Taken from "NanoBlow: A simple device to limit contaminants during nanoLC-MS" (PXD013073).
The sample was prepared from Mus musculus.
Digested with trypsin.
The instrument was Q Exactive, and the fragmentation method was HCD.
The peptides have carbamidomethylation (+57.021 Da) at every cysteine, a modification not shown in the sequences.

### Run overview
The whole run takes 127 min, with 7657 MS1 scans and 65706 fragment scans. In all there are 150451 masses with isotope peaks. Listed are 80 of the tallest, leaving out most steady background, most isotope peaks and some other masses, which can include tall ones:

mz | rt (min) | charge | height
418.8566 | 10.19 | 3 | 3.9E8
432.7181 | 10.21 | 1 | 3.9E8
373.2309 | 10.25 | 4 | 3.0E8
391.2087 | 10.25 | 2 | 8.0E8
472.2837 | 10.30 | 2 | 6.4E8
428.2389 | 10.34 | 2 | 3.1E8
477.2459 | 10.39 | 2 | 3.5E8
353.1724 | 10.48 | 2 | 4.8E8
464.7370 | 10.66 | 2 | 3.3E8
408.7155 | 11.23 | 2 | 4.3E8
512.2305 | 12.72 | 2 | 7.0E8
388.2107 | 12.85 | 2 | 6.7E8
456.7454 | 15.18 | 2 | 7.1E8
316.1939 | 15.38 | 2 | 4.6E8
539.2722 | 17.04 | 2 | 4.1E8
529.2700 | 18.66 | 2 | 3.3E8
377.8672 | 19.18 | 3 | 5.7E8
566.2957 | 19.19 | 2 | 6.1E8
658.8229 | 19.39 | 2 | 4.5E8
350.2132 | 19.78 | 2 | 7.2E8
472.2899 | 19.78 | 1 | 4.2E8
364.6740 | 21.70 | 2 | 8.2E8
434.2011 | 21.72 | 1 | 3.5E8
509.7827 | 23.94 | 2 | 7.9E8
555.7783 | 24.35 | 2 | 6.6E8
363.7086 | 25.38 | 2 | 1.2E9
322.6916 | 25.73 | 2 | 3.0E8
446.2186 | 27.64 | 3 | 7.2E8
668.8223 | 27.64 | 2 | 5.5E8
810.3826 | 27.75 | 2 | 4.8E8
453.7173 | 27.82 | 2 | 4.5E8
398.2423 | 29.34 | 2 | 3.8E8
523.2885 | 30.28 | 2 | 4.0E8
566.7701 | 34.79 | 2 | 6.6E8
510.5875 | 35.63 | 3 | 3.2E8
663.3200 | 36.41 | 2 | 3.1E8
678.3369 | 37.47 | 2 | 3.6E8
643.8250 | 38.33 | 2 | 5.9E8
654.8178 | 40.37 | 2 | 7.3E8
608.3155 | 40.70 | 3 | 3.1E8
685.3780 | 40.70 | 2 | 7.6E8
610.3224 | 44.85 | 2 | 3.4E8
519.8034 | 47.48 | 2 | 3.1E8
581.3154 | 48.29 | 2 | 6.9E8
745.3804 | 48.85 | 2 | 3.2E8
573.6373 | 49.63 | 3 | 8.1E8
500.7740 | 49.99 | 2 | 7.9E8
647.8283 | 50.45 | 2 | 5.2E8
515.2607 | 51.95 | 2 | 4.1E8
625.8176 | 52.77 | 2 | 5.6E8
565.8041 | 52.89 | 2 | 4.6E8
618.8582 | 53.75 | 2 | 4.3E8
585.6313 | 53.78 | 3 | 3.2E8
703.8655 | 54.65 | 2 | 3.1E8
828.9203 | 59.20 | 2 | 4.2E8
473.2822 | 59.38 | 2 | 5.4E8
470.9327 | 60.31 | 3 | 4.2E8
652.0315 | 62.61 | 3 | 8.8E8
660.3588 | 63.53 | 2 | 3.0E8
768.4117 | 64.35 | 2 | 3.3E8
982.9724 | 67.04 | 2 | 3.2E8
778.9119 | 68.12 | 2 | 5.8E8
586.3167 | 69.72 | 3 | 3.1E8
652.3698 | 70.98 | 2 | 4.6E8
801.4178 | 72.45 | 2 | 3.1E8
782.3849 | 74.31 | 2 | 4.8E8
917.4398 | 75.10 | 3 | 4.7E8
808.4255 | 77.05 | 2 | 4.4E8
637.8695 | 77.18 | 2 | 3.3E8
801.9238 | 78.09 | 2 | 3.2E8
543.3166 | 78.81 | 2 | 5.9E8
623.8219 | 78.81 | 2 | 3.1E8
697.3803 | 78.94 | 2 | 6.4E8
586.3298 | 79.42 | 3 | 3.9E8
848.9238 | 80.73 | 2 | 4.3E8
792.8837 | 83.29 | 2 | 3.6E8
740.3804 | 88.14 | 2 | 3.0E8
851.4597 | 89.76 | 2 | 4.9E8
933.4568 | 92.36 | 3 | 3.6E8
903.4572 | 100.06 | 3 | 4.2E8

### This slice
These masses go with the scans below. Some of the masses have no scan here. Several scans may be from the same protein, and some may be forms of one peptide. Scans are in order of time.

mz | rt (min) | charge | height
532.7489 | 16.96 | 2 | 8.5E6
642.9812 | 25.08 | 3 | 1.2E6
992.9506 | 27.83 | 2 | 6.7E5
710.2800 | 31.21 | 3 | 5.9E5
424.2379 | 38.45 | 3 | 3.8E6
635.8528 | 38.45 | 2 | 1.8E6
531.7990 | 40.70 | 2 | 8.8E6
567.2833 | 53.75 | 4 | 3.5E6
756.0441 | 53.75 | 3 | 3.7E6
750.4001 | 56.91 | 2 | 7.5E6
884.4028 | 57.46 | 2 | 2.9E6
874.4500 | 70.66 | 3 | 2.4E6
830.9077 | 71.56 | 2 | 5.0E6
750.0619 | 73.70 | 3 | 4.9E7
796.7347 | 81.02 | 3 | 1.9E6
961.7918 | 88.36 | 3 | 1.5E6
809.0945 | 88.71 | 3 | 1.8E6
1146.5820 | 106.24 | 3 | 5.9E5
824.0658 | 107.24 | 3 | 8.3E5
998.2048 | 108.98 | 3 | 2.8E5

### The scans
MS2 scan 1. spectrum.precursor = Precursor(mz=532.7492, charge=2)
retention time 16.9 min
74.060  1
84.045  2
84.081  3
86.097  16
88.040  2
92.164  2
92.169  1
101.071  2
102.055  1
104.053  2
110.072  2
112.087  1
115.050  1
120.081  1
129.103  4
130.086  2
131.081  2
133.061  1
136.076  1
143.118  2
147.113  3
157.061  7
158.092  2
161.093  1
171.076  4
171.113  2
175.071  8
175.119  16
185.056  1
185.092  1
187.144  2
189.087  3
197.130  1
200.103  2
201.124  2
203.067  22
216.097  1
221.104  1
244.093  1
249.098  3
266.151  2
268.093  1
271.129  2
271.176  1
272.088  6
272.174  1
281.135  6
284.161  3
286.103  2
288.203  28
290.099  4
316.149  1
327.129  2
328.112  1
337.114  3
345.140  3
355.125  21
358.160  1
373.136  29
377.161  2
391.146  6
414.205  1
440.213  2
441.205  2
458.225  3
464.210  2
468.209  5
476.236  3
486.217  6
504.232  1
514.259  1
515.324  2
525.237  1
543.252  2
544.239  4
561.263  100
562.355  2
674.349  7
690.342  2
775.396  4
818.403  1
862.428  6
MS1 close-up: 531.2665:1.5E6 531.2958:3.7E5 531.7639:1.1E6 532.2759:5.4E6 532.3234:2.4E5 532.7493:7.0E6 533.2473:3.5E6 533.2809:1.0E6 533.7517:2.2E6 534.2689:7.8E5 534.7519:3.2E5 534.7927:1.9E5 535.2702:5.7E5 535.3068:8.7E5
First choice: SDSTIPSSDR
Confidence: confident, 99%
Competing matches: -
Peak labels: 175.119: y1; 464.210: y4; 561.263: y5; 281.135: y5^2+; 674.349: y6; 775.396: y7; 862.428: y8; 203.067: b2; 290.099: b3; 391.146: b4; 504.232: b5; 158.092: y1-NH3; 543.252: y5-H2O; 544.239: y5-NH3; 185.056: b2-H2O; 272.088: b3-H2O; 373.136: b4-H2O; 486.217: b5-H2O; 175.071: a2; 476.236: a5; 161.093: int. ST-CO; 171.076: int. ST-H2O; 185.092: int. PS; 189.087: int. ST; 74.060: Imm-T; 86.097: Imm-L/I; 88.040: Imm-D; 112.087: Imm-R-NH3

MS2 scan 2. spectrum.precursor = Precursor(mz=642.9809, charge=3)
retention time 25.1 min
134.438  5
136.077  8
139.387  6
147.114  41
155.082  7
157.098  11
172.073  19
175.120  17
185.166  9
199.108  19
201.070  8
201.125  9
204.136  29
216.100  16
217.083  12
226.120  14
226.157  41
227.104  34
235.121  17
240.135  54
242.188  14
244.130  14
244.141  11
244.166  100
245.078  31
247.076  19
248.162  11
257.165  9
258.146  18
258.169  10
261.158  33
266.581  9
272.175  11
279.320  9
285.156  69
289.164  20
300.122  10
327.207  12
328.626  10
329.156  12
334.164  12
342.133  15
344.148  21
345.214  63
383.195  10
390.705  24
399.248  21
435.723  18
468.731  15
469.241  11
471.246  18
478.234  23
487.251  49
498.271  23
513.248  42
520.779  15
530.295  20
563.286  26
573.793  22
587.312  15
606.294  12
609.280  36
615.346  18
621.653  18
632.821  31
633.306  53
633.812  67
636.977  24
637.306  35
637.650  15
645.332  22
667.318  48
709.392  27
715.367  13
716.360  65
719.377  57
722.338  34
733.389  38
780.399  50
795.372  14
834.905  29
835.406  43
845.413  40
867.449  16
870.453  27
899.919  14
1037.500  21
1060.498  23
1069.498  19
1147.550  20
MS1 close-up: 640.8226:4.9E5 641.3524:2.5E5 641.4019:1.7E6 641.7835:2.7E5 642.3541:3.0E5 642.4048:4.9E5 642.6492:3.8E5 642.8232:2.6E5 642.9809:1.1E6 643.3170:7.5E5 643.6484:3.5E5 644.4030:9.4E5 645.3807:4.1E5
First choice: GRDPSPGLSSQEAN(deam)GQPTK
Confidence: confident, 98%
Competing matches: -
Peak labels: 147.114: y1; 248.162: y2; 345.214: y3; 530.295: y5; 645.332: y6; 716.360: y7; 845.413: y8; 1060.498: y10; 1147.550: y11; 329.156: b3; 513.248: b5; 667.318: b7; 334.164: b7^2+; 780.399: b8; 390.705: b8^2+; 867.449: b9; 606.294: b12^2+; 327.207: y3-H2O; 478.234: y9-H2O^2+; 468.731: b10-H2O^2+; 633.306: b13-NH3^2+; 636.977: precursor-H2O^3+; 637.306: precursor-NH3^3+; 240.135: int. GLS-H2O; 258.146: int. GLS; 300.122: int. DPS; 633.812: b13-NH3^2+ iso1

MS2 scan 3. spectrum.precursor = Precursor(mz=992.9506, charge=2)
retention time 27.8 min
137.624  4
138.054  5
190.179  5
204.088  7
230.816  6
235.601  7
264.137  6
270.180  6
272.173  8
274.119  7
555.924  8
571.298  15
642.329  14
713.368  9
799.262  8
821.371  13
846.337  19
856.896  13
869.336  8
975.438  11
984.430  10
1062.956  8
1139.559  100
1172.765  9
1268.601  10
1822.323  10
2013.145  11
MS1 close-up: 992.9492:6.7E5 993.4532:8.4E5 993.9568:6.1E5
First choice: SWGSGGGQEPGGSQAAGGGQPR
Confidence: probable, 90%
Competing matches: -
Peak labels: 272.173: y2; 571.298: y6; 642.329: y7; 713.368: y8; 1139.559: y13; 1268.601: y14; 274.119: b2; 846.337: b9; 984.430: precursor-NH3^2+

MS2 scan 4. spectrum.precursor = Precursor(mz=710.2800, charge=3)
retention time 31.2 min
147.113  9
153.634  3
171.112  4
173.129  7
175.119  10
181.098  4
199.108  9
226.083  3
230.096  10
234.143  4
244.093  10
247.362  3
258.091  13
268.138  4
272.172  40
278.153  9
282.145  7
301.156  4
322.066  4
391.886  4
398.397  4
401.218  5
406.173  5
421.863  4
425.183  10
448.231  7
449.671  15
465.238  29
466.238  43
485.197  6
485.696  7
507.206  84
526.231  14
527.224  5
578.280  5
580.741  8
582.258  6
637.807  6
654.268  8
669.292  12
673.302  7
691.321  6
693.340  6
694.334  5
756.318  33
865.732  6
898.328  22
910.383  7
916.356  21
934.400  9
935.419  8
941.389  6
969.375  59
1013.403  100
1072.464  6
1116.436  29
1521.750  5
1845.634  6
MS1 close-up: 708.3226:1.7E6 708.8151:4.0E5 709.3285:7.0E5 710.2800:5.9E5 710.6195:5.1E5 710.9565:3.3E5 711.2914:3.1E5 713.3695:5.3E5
First choice: LHGEGCEDAFPCSSTCSSK
Confidence: probable, 90%
Competing matches: -
Peak labels: 147.113: y1; 234.143: y2; 582.258: y5; 669.292: y6; 756.318: y7; 916.356: y8; 1013.403: y9; 507.206: y9^2+; 580.741: y10^2+; 654.268: b6; 898.328: b8; 449.671: b8^2+; 969.375: b9; 485.197: b9^2+; 1116.436: b10; 226.083: int. GEG-H2O; 230.096: int. PC-CO; 244.093: int. GEG; 258.091: int. PC; 485.696: b9^2+ iso1

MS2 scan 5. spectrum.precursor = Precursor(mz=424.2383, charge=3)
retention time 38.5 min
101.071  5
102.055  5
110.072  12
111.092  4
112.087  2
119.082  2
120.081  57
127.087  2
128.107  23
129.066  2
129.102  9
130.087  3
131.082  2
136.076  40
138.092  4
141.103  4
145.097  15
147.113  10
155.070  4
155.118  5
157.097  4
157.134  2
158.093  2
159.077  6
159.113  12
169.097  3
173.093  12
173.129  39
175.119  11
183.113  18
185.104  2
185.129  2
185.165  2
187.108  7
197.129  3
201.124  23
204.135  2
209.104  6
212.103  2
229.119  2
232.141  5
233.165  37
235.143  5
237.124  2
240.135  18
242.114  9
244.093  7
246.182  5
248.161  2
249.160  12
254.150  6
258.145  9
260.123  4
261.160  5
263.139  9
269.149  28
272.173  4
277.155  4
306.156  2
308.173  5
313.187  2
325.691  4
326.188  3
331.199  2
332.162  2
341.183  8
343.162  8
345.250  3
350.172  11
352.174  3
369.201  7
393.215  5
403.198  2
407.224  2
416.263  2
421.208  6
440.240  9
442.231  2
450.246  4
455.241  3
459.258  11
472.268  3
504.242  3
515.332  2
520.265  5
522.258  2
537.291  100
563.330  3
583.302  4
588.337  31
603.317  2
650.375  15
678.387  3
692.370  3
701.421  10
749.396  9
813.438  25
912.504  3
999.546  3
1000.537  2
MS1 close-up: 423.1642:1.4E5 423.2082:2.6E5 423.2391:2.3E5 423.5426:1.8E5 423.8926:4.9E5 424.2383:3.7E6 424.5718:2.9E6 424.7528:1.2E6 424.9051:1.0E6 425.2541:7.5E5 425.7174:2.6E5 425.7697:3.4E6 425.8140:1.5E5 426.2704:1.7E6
First choice: VTASVYIPAHGR
Confidence: confident, 99%
Competing matches: -
Peak labels: 175.119: y1; 232.141: y2; 369.201: y3; 185.104: y3^2+; 440.240: y4; 537.291: y5; 269.149: y5^2+; 650.375: y6; 325.691: y6^2+; 813.438: y7; 407.224: y7^2+; 912.504: y8; 999.546: y9; 201.124: b2; 158.093: y1-NH3; 352.174: y3-NH3; 520.265: y5-NH3; 183.113: b2-H2O; 254.150: b3-H2O; 341.183: b4-H2O; 603.317: b6-H2O; 173.129: a2; 131.082: int. AS-CO; 141.103: int. PA-CO; 145.097: int. TA-CO; 159.077: int. AS; 159.113: int. SV-CO; 169.097: int. PA; 173.093: int. TA; 187.108: int. SV; 209.104: int. AH; 235.143: int. VY-CO; 240.135: int. ASV-H2O; 242.114: int. TAS-H2O; 249.160: int. YI-CO; 258.145: int. ASV; 260.123: int. TAS; 263.139: int. VY; 277.155: int. YI; 306.156: int. PAH; 332.162: int. SVY-H2O; 350.172: int. SVY; 421.208: int. ASVY; 110.072: Imm-H; 112.087: Imm-R-NH3; 136.076: Imm-Y

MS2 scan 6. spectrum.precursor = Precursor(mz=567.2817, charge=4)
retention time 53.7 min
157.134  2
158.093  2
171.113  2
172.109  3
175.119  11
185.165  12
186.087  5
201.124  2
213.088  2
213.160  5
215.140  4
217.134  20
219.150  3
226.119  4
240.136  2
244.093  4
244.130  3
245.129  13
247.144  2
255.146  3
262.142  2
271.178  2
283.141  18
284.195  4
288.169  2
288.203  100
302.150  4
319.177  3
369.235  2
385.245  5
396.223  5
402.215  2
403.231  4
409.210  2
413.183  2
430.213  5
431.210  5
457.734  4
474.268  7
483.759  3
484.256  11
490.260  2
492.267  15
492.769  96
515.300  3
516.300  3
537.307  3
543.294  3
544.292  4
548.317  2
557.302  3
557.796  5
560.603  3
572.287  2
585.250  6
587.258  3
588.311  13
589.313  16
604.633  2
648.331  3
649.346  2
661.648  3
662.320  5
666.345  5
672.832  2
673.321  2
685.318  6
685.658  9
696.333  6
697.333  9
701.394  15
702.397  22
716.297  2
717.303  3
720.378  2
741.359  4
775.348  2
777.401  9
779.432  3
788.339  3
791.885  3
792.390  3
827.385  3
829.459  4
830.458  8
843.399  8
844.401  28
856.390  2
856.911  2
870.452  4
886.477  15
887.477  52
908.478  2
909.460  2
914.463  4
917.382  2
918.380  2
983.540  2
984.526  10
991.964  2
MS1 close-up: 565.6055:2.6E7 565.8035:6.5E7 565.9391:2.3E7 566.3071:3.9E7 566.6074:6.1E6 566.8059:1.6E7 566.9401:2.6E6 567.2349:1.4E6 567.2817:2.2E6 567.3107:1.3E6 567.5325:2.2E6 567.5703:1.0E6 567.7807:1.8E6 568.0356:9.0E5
First choice: VLAGDVETHAEMVHGAFQAQR
Confidence: probable, 90%
Competing matches: -
Peak labels: 175.119: y1; 649.346: y5; 720.378: y6; 777.401: y7; 914.463: y8; 457.734: y8^2+; 672.832: y12^2+; 741.359: y13^2+; 791.885: y14^2+; 856.390: y15^2+; 991.964: y18^2+; 661.648: y18^3+; 685.318: y19^3+; 213.160: b2; 284.195: b3; 158.093: y1-NH3; 537.307: b6-H2O; 666.345: b7-H2O; 185.165: a2; 685.658: y19^3+ iso1; 792.390: y14^2+ iso1
Probably mixed in: FPGQLNADLR (2+), giving 245.129: b2; 288.203: y2; 302.150: b3; 403.231: y3; 430.213: b4; 474.268: y4; 543.294: b5; 588.311: y5; 701.394: y6; 829.459: y7; 843.399: b8; 886.477: y8

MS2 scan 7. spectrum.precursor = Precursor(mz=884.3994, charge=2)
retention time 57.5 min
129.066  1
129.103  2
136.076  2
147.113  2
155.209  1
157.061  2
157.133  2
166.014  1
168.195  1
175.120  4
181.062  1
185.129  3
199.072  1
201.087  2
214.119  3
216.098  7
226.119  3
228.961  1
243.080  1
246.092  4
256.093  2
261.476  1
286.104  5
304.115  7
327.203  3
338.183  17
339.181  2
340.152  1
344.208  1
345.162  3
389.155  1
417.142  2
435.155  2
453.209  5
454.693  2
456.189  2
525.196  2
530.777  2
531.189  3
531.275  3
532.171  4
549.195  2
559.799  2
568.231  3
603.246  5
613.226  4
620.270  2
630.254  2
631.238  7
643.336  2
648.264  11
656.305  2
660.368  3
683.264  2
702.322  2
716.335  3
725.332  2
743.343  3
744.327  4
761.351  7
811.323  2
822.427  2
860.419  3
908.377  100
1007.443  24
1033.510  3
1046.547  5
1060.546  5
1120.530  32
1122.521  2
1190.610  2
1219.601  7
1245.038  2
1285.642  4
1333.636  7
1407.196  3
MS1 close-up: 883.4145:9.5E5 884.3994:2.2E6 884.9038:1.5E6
First choice: SSEMNVLVPQDDDYR
Confidence: confident, 99%
Competing matches: -
Peak labels: 175.120: y1; 338.183: y2; 453.209: y3; 683.264: y5; 811.323: y6; 908.377: y7; 454.693: y7^2+; 1007.443: y8; 1120.530: y9; 1219.601: y10; 1333.636: y11; 304.115: b3; 435.155: b4; 549.195: b5; 648.264: b6; 761.351: b7; 860.419: b8; 157.061: b2-H2O; 286.104: b3-H2O; 417.142: b4-H2O; 531.189: b5-H2O; 532.171: b5-NH3; 630.254: b6-H2O; 631.238: b6-NH3; 743.343: b7-H2O; 744.327: b7-NH3; 620.270: a6; 214.119: int. NV; 226.119: int. PQ; 246.092: int. MN; 327.203: int. NVL; 345.162: int. MNV; 136.076: Imm-Y

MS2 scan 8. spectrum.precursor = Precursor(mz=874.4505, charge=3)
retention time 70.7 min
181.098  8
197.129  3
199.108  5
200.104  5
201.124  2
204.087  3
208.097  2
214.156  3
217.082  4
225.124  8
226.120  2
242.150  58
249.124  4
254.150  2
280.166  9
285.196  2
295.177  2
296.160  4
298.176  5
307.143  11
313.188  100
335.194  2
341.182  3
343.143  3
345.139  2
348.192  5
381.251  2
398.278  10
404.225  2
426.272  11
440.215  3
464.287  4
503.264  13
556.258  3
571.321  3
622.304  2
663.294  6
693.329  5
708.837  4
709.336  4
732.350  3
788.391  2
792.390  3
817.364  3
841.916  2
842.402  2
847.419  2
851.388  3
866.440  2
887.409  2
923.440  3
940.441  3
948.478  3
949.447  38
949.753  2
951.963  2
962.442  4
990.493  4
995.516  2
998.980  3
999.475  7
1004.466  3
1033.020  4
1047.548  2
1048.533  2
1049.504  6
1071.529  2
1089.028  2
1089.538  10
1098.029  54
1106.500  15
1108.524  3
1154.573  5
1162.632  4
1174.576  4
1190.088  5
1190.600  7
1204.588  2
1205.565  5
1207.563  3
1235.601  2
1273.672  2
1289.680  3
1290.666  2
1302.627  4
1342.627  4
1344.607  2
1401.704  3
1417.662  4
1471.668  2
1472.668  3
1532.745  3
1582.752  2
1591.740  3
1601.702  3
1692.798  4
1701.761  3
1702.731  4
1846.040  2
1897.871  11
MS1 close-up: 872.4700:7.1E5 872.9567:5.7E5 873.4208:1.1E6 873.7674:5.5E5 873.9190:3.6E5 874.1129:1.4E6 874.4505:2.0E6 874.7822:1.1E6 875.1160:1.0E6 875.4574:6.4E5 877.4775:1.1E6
First choice: not identified

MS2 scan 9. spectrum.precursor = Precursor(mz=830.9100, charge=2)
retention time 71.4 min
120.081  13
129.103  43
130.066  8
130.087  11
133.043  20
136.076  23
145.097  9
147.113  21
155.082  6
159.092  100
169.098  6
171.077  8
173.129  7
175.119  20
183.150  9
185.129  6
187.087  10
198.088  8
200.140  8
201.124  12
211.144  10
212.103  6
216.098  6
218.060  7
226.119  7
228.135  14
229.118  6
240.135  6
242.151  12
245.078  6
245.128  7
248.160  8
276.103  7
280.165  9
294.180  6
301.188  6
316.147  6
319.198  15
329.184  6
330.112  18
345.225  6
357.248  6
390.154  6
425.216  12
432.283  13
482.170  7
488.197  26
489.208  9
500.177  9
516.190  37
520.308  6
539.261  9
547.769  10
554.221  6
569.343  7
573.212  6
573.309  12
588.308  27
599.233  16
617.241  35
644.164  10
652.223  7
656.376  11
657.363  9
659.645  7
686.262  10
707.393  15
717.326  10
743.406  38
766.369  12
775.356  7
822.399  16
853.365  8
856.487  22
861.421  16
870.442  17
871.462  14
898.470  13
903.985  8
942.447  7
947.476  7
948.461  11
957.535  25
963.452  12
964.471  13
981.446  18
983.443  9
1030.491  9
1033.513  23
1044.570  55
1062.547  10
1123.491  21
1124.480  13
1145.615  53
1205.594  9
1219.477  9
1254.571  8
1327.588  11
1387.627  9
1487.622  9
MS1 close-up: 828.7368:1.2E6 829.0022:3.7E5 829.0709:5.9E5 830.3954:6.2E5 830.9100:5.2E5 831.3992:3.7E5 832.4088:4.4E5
First choice: (pyro)-QSMWTSTISSHLATK
Confidence: confident, 99%
Competing matches: -
Peak labels: 147.113: y1; 248.160: y2; 319.198: y3; 432.283: y4; 569.343: y5; 656.376: y6; 743.406: y7; 856.487: y8; 957.535: y9; 1044.570: y10; 1145.615: y11; 573.309: y11^2+; 330.112: b3; 516.190: b4; 617.241: b5; 129.103: y1-H2O; 130.087: y1-NH3; 301.188: y3-H2O; 599.233: b5-H2O; 686.262: b6-H2O; 171.077: a2; 488.197: a4; 822.399: precursor-NH3^2+; 173.129: int. IS-CO; 185.129: int. LA; 201.124: int. IS; 425.216: int. ISSH; 159.092: Imm-W

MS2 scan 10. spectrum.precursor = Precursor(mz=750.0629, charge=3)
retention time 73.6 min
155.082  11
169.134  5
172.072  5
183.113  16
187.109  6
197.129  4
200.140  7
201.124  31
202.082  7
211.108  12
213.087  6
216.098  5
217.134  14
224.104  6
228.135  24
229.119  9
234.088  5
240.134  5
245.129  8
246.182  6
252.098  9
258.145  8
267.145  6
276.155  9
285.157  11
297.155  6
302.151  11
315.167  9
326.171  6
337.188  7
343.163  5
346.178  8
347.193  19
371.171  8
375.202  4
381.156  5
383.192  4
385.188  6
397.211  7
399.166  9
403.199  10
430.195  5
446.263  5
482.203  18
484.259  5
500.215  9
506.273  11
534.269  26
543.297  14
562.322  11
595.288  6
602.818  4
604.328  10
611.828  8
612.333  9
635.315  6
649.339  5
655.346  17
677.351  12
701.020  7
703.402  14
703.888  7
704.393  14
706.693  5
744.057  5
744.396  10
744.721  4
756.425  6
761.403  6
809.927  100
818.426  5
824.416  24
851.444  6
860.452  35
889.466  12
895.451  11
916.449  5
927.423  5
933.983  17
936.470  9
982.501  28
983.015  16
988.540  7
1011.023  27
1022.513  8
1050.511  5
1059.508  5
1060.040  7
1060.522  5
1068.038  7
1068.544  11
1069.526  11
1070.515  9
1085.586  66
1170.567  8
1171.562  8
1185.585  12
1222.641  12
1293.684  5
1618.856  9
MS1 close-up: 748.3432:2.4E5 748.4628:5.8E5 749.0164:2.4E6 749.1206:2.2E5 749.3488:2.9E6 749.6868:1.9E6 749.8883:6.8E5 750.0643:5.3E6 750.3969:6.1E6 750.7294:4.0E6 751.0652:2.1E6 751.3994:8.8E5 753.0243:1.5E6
First choice: LDTYEALTQKPVQLNQ(deam)MVR
Confidence: unlikely, 20%
Competing matches: LDTYEALTQKVPQLNQ(deam)MVR (unlikely, 15%)
Peak labels for the first candidate: 534.269: y4; 761.403: y6; 889.466: y7; 988.540: y8; 1085.586: y9; 543.297: y9^2+; 1068.038: y18^2+; 229.119: b2; 744.396: b13^2+; 1068.544: y9-NH3; 211.108: b2-H2O; 201.124: a2; 744.057: precursor-H2O^3+

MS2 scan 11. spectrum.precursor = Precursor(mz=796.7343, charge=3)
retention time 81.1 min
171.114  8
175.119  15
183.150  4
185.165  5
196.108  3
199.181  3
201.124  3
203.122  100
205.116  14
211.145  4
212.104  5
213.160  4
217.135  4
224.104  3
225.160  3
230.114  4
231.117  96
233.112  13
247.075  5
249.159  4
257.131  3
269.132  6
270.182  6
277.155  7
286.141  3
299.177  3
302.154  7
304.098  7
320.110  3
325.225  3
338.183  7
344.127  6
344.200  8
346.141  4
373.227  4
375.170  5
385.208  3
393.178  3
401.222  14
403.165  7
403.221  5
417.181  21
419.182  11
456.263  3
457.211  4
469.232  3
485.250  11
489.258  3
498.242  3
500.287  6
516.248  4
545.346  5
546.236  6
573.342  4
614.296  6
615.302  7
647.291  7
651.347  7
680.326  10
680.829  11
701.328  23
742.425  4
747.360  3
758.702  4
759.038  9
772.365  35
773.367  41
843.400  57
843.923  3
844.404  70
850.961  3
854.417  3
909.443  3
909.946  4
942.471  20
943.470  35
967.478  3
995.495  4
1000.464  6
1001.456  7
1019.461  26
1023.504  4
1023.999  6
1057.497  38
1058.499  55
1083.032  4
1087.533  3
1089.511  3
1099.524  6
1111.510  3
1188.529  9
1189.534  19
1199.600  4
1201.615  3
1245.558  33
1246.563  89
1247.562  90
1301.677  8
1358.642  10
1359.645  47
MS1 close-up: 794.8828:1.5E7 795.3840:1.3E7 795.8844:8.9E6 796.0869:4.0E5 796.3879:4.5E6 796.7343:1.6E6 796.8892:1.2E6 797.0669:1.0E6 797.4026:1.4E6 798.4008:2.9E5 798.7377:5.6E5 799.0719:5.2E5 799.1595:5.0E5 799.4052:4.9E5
First choice: IPMDIMEQQPFLSDNKPLDR isolated at M+1
Confidence: unlikely, 25%
Competing matches: IPMDIMEQ(deam)QPFLSDNKPLDR (unlikely, 5%); IPMDIMEQQ(deam)PFLSDNKPLDR (unlikely, 5%)
Peak labels for the first candidate: 175.119: y1; 500.287: y4; 742.425: y6; 1301.677: y11; 651.347: y11^2+; 843.923: y14^2+; 909.443: y15^2+; 1023.504: y17^2+; 758.702: y19^3+; 211.145: b2; 457.211: b4; 701.328: b6; 183.150: a2; 759.038: y19^3+ iso1; 909.946: y15^2+ iso1; 1023.999: y17^2+ iso1

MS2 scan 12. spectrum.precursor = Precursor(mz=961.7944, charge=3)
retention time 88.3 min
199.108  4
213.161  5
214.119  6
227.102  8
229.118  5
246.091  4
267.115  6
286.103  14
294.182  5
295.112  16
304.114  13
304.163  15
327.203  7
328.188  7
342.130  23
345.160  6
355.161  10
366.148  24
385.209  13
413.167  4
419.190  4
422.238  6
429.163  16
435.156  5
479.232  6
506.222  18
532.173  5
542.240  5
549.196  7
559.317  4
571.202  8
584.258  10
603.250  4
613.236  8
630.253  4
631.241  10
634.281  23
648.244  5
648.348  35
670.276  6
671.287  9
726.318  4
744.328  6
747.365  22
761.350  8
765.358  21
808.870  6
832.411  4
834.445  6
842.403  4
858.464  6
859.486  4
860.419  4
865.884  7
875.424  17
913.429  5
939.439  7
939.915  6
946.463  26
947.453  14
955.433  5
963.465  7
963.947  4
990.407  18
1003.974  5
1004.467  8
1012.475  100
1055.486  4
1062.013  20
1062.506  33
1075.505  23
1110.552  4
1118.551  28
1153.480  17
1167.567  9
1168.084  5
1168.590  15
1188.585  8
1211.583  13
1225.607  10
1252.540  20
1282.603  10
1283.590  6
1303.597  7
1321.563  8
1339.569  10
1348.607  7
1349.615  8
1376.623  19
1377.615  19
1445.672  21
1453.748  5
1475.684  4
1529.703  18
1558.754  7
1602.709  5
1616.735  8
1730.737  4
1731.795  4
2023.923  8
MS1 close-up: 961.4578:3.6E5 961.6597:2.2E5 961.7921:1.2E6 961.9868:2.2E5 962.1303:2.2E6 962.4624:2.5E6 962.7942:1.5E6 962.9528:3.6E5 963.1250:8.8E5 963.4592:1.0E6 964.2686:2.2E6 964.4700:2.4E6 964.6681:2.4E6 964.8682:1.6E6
Compared with scan 7, this peptide measures about 1115.58 Da heavier. The peaks in common include scan 7's b3, b4, b5, b7 and b8. Shifted by that mass, divided by the ion's charge: scan 7's y2 to 1453.748 (y11 here), y7 to 2023.923 (y16 here), y7^2+ to 1012.475 (y16^2+ here).
First choice: SSEMNVLVPQDDDYREFPIPEQFK
Confidence: confident, 99%
Competing matches: -
Peak labels: 294.182: y2; 422.238: y3; 858.464: y7; 1453.748: y11; 842.403: y13^2+; 963.947: y15^2+; 2023.923: y16; 1012.475: y16^2+; 1062.013: y17^2+; 1118.551: y18^2+; 1168.084: y19^2+; 304.114: b3; 435.156: b4; 549.196: b5; 761.350: b7; 860.419: b8; 939.915: b16^2+; 955.433: y15-NH3^2+; 286.103: b3-H2O; 532.173: b5-NH3; 630.253: b6-H2O; 631.241: b6-NH3; 744.328: b7-NH3; 327.203: int. NVL; 345.160: int. MNV; 355.161: int. PEQ; 571.202: int. PQDDD; 1062.506: y17^2+ iso1

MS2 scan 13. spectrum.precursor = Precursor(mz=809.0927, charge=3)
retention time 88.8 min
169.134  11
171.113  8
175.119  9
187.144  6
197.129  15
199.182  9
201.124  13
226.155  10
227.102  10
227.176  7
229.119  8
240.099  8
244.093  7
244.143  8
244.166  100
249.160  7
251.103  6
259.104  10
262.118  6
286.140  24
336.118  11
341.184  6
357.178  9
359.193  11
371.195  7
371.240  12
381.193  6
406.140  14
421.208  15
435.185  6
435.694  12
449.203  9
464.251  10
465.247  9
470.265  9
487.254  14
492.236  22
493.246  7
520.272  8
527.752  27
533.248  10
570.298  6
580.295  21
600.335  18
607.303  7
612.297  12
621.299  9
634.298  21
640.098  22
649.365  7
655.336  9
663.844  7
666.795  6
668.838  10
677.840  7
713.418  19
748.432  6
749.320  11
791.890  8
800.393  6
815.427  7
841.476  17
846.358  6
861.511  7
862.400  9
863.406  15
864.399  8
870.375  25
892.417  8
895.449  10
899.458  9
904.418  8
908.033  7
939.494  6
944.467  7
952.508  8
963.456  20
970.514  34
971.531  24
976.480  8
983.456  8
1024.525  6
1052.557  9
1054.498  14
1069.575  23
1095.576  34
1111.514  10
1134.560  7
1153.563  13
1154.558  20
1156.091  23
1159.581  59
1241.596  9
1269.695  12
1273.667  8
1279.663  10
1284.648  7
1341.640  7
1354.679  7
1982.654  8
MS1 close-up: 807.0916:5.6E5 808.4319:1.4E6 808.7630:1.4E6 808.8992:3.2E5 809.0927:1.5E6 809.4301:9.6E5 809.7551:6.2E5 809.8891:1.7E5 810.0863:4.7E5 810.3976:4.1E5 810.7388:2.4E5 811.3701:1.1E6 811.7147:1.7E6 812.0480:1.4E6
First choice: NSGM(ox)PPGAAAIAVLPVTLDTPM(ox)NR
Confidence: probable, 90%
Competing matches: -
Peak labels: 175.119: y1; 533.248: y4; 634.298: y5; 749.320: y6; 862.400: y7; 963.456: y8; 1159.581: y10; 580.295: y10^2+; 1156.091: y23^2+; 259.104: b3; 406.140: b4; 870.375: b10; 983.456: b11; 1054.498: b12; 1153.563: b13; 570.298: y5-CH4SO; 899.458: y8-CH4SO; 1095.576: y10-CH4SO; 465.247: int. PPGAAA

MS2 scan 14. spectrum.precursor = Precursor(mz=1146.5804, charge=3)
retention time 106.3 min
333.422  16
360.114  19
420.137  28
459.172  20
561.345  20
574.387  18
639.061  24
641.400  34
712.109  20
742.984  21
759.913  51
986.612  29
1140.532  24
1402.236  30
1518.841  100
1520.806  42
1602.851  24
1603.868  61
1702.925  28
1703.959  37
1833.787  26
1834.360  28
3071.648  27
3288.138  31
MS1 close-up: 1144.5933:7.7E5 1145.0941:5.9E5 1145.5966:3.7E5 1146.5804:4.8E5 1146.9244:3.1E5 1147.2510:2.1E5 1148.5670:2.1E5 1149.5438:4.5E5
First choice: CAMGITAVEILNACDEAVPAAVDSLSHPAVNLK isolated at M+1
Confidence: possible, 60%
Competing matches: -
Peak labels: 641.400: y6; 1518.841: y15; 759.913: y15^2+; 1402.236: y27^2+; 420.137: b4

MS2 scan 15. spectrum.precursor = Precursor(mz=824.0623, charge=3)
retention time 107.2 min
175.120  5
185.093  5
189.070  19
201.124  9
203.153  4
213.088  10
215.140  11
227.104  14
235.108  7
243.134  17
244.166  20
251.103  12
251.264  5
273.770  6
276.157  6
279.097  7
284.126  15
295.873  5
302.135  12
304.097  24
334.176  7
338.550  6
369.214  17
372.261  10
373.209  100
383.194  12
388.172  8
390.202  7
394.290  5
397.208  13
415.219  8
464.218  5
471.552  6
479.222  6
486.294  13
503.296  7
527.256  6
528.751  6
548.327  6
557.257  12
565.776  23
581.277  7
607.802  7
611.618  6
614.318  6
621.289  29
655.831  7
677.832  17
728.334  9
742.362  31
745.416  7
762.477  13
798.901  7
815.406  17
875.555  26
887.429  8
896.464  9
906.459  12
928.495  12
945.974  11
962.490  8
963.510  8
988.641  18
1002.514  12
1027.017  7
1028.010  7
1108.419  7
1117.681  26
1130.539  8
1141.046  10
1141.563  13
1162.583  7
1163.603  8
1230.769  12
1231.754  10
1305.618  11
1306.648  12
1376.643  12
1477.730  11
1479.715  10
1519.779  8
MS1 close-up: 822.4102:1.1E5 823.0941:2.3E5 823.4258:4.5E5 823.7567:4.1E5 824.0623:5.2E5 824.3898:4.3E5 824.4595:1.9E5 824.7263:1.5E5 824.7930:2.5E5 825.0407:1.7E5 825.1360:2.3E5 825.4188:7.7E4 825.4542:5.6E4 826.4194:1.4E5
First choice: GMDYLFSQ(deam)HDLSFLDDVIPEK
Confidence: possible, 50%
Competing matches: GMDYLFSQHDLSFLDDVIPEK isolated at M+1 (possible, 40%)
Peak labels for the first candidate: 276.157: y2; 373.209: y3; 486.294: y4; 815.406: y7; 928.495: y8; 1162.583: y10; 945.974: y16^2+; 1002.514: y17^2+; 1141.563: y19^2+; 189.070: b2; 304.097: b3

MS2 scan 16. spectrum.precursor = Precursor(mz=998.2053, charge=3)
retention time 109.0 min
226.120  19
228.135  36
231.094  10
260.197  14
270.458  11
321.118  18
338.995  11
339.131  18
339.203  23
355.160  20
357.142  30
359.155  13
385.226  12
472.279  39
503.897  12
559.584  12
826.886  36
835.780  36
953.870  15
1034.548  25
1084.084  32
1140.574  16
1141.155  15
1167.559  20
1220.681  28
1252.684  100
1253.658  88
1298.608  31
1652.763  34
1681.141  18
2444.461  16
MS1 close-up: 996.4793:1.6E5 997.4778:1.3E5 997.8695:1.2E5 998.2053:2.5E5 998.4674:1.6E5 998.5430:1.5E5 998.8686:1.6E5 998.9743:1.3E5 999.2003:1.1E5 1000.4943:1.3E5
First choice: EASSLPQLVEM(ox)IADHQIETGLLKPDLK isolated at M+1
Confidence: possible, 50%
Competing matches: EASSLPQLVEM(ox)IADHQ(deam)IETGLLKPDLK (unlikely, 5%)
Peak labels for the first candidate: 260.197: y2; 472.279: y4; 1252.684: y22^2+; 1220.681: y22-CH4SO^2+; 357.142: b4-H2O; 339.203: int. LPQ

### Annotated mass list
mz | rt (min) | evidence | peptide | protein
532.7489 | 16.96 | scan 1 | SDSTIPSSDR | Ank2
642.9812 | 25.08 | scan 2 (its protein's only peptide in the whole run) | GRDPSPGLSSQEAN(deam)GQPTK | Rell2 (rests on one peptide)
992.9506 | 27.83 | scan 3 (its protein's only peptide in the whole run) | SWGSGGGQEPGGSQAAGGGQPR | Rell2 (rests on one peptide)
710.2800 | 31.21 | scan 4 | LHGEGCEDAFPCSSTCSSK | Inpp4a
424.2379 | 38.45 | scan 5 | VTASVYIPAHGR | Wdr7
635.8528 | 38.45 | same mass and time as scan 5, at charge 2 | VTASVYIPAHGR | Wdr7
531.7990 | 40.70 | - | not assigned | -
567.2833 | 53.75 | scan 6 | VLAGDVETHAEMVHGAFQAQR | Cap2
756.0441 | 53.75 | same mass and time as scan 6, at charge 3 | VLAGDVETHAEMVHGAFQAQR | Cap2
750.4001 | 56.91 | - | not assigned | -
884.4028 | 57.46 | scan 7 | SSEMNVLVPQDDDYR | Cap2
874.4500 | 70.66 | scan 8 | not assigned | -
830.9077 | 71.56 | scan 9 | (pyro)-QSMWTSTISSHLATK | Qdpr
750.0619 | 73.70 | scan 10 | LDTYEALTQKPVQLNQ(deam)MVR (only a guess) | -
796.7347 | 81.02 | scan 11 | IPMDIMEQQPFLSDNKPLDR isolated at M+1 (only a guess) | Slc4a4, if the peptide is right
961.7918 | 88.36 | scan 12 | SSEMNVLVPQDDDYREFPIPEQFK | Cap2
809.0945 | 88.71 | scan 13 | NSGM(ox)PPGAAAIAVLPVTLDTPM(ox)NR | Qdpr
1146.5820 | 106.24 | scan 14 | CAMGITAVEILNACDEAVPAAVDSLSHPAVNLK isolated at M+1 (uncertain) | Wdr7, if the peptide is right
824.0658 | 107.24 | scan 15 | GMDYLFSQ(deam)HDLSFLDDVIPEK (uncertain) | Slc4a4
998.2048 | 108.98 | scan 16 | EASSLPQLVEM(ox)IADHQIETGLLKPDLK isolated at M+1 (uncertain) | Slc4a4, if the peptide is right

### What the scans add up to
- Scans 2 and 3: 2 peptides of RELT-like protein 2 (Rell2, Q8BRJ3). These scans cover residues 192-213 and 268-286 of its 303 residues.
- Scans 6, 7 and 12: 3 peptides of Adenylyl cyclase-associated protein 2 (Cap2, Q9CYT6). These scans cover residues 66-86 and 436-459 of its 476 residues.
- Scans 9 and 13: 2 peptides of Dihydropteridine reductase (Qdpr, Q8BVI4). These scans cover residues 107-121 and 165-188 of its 241 residues.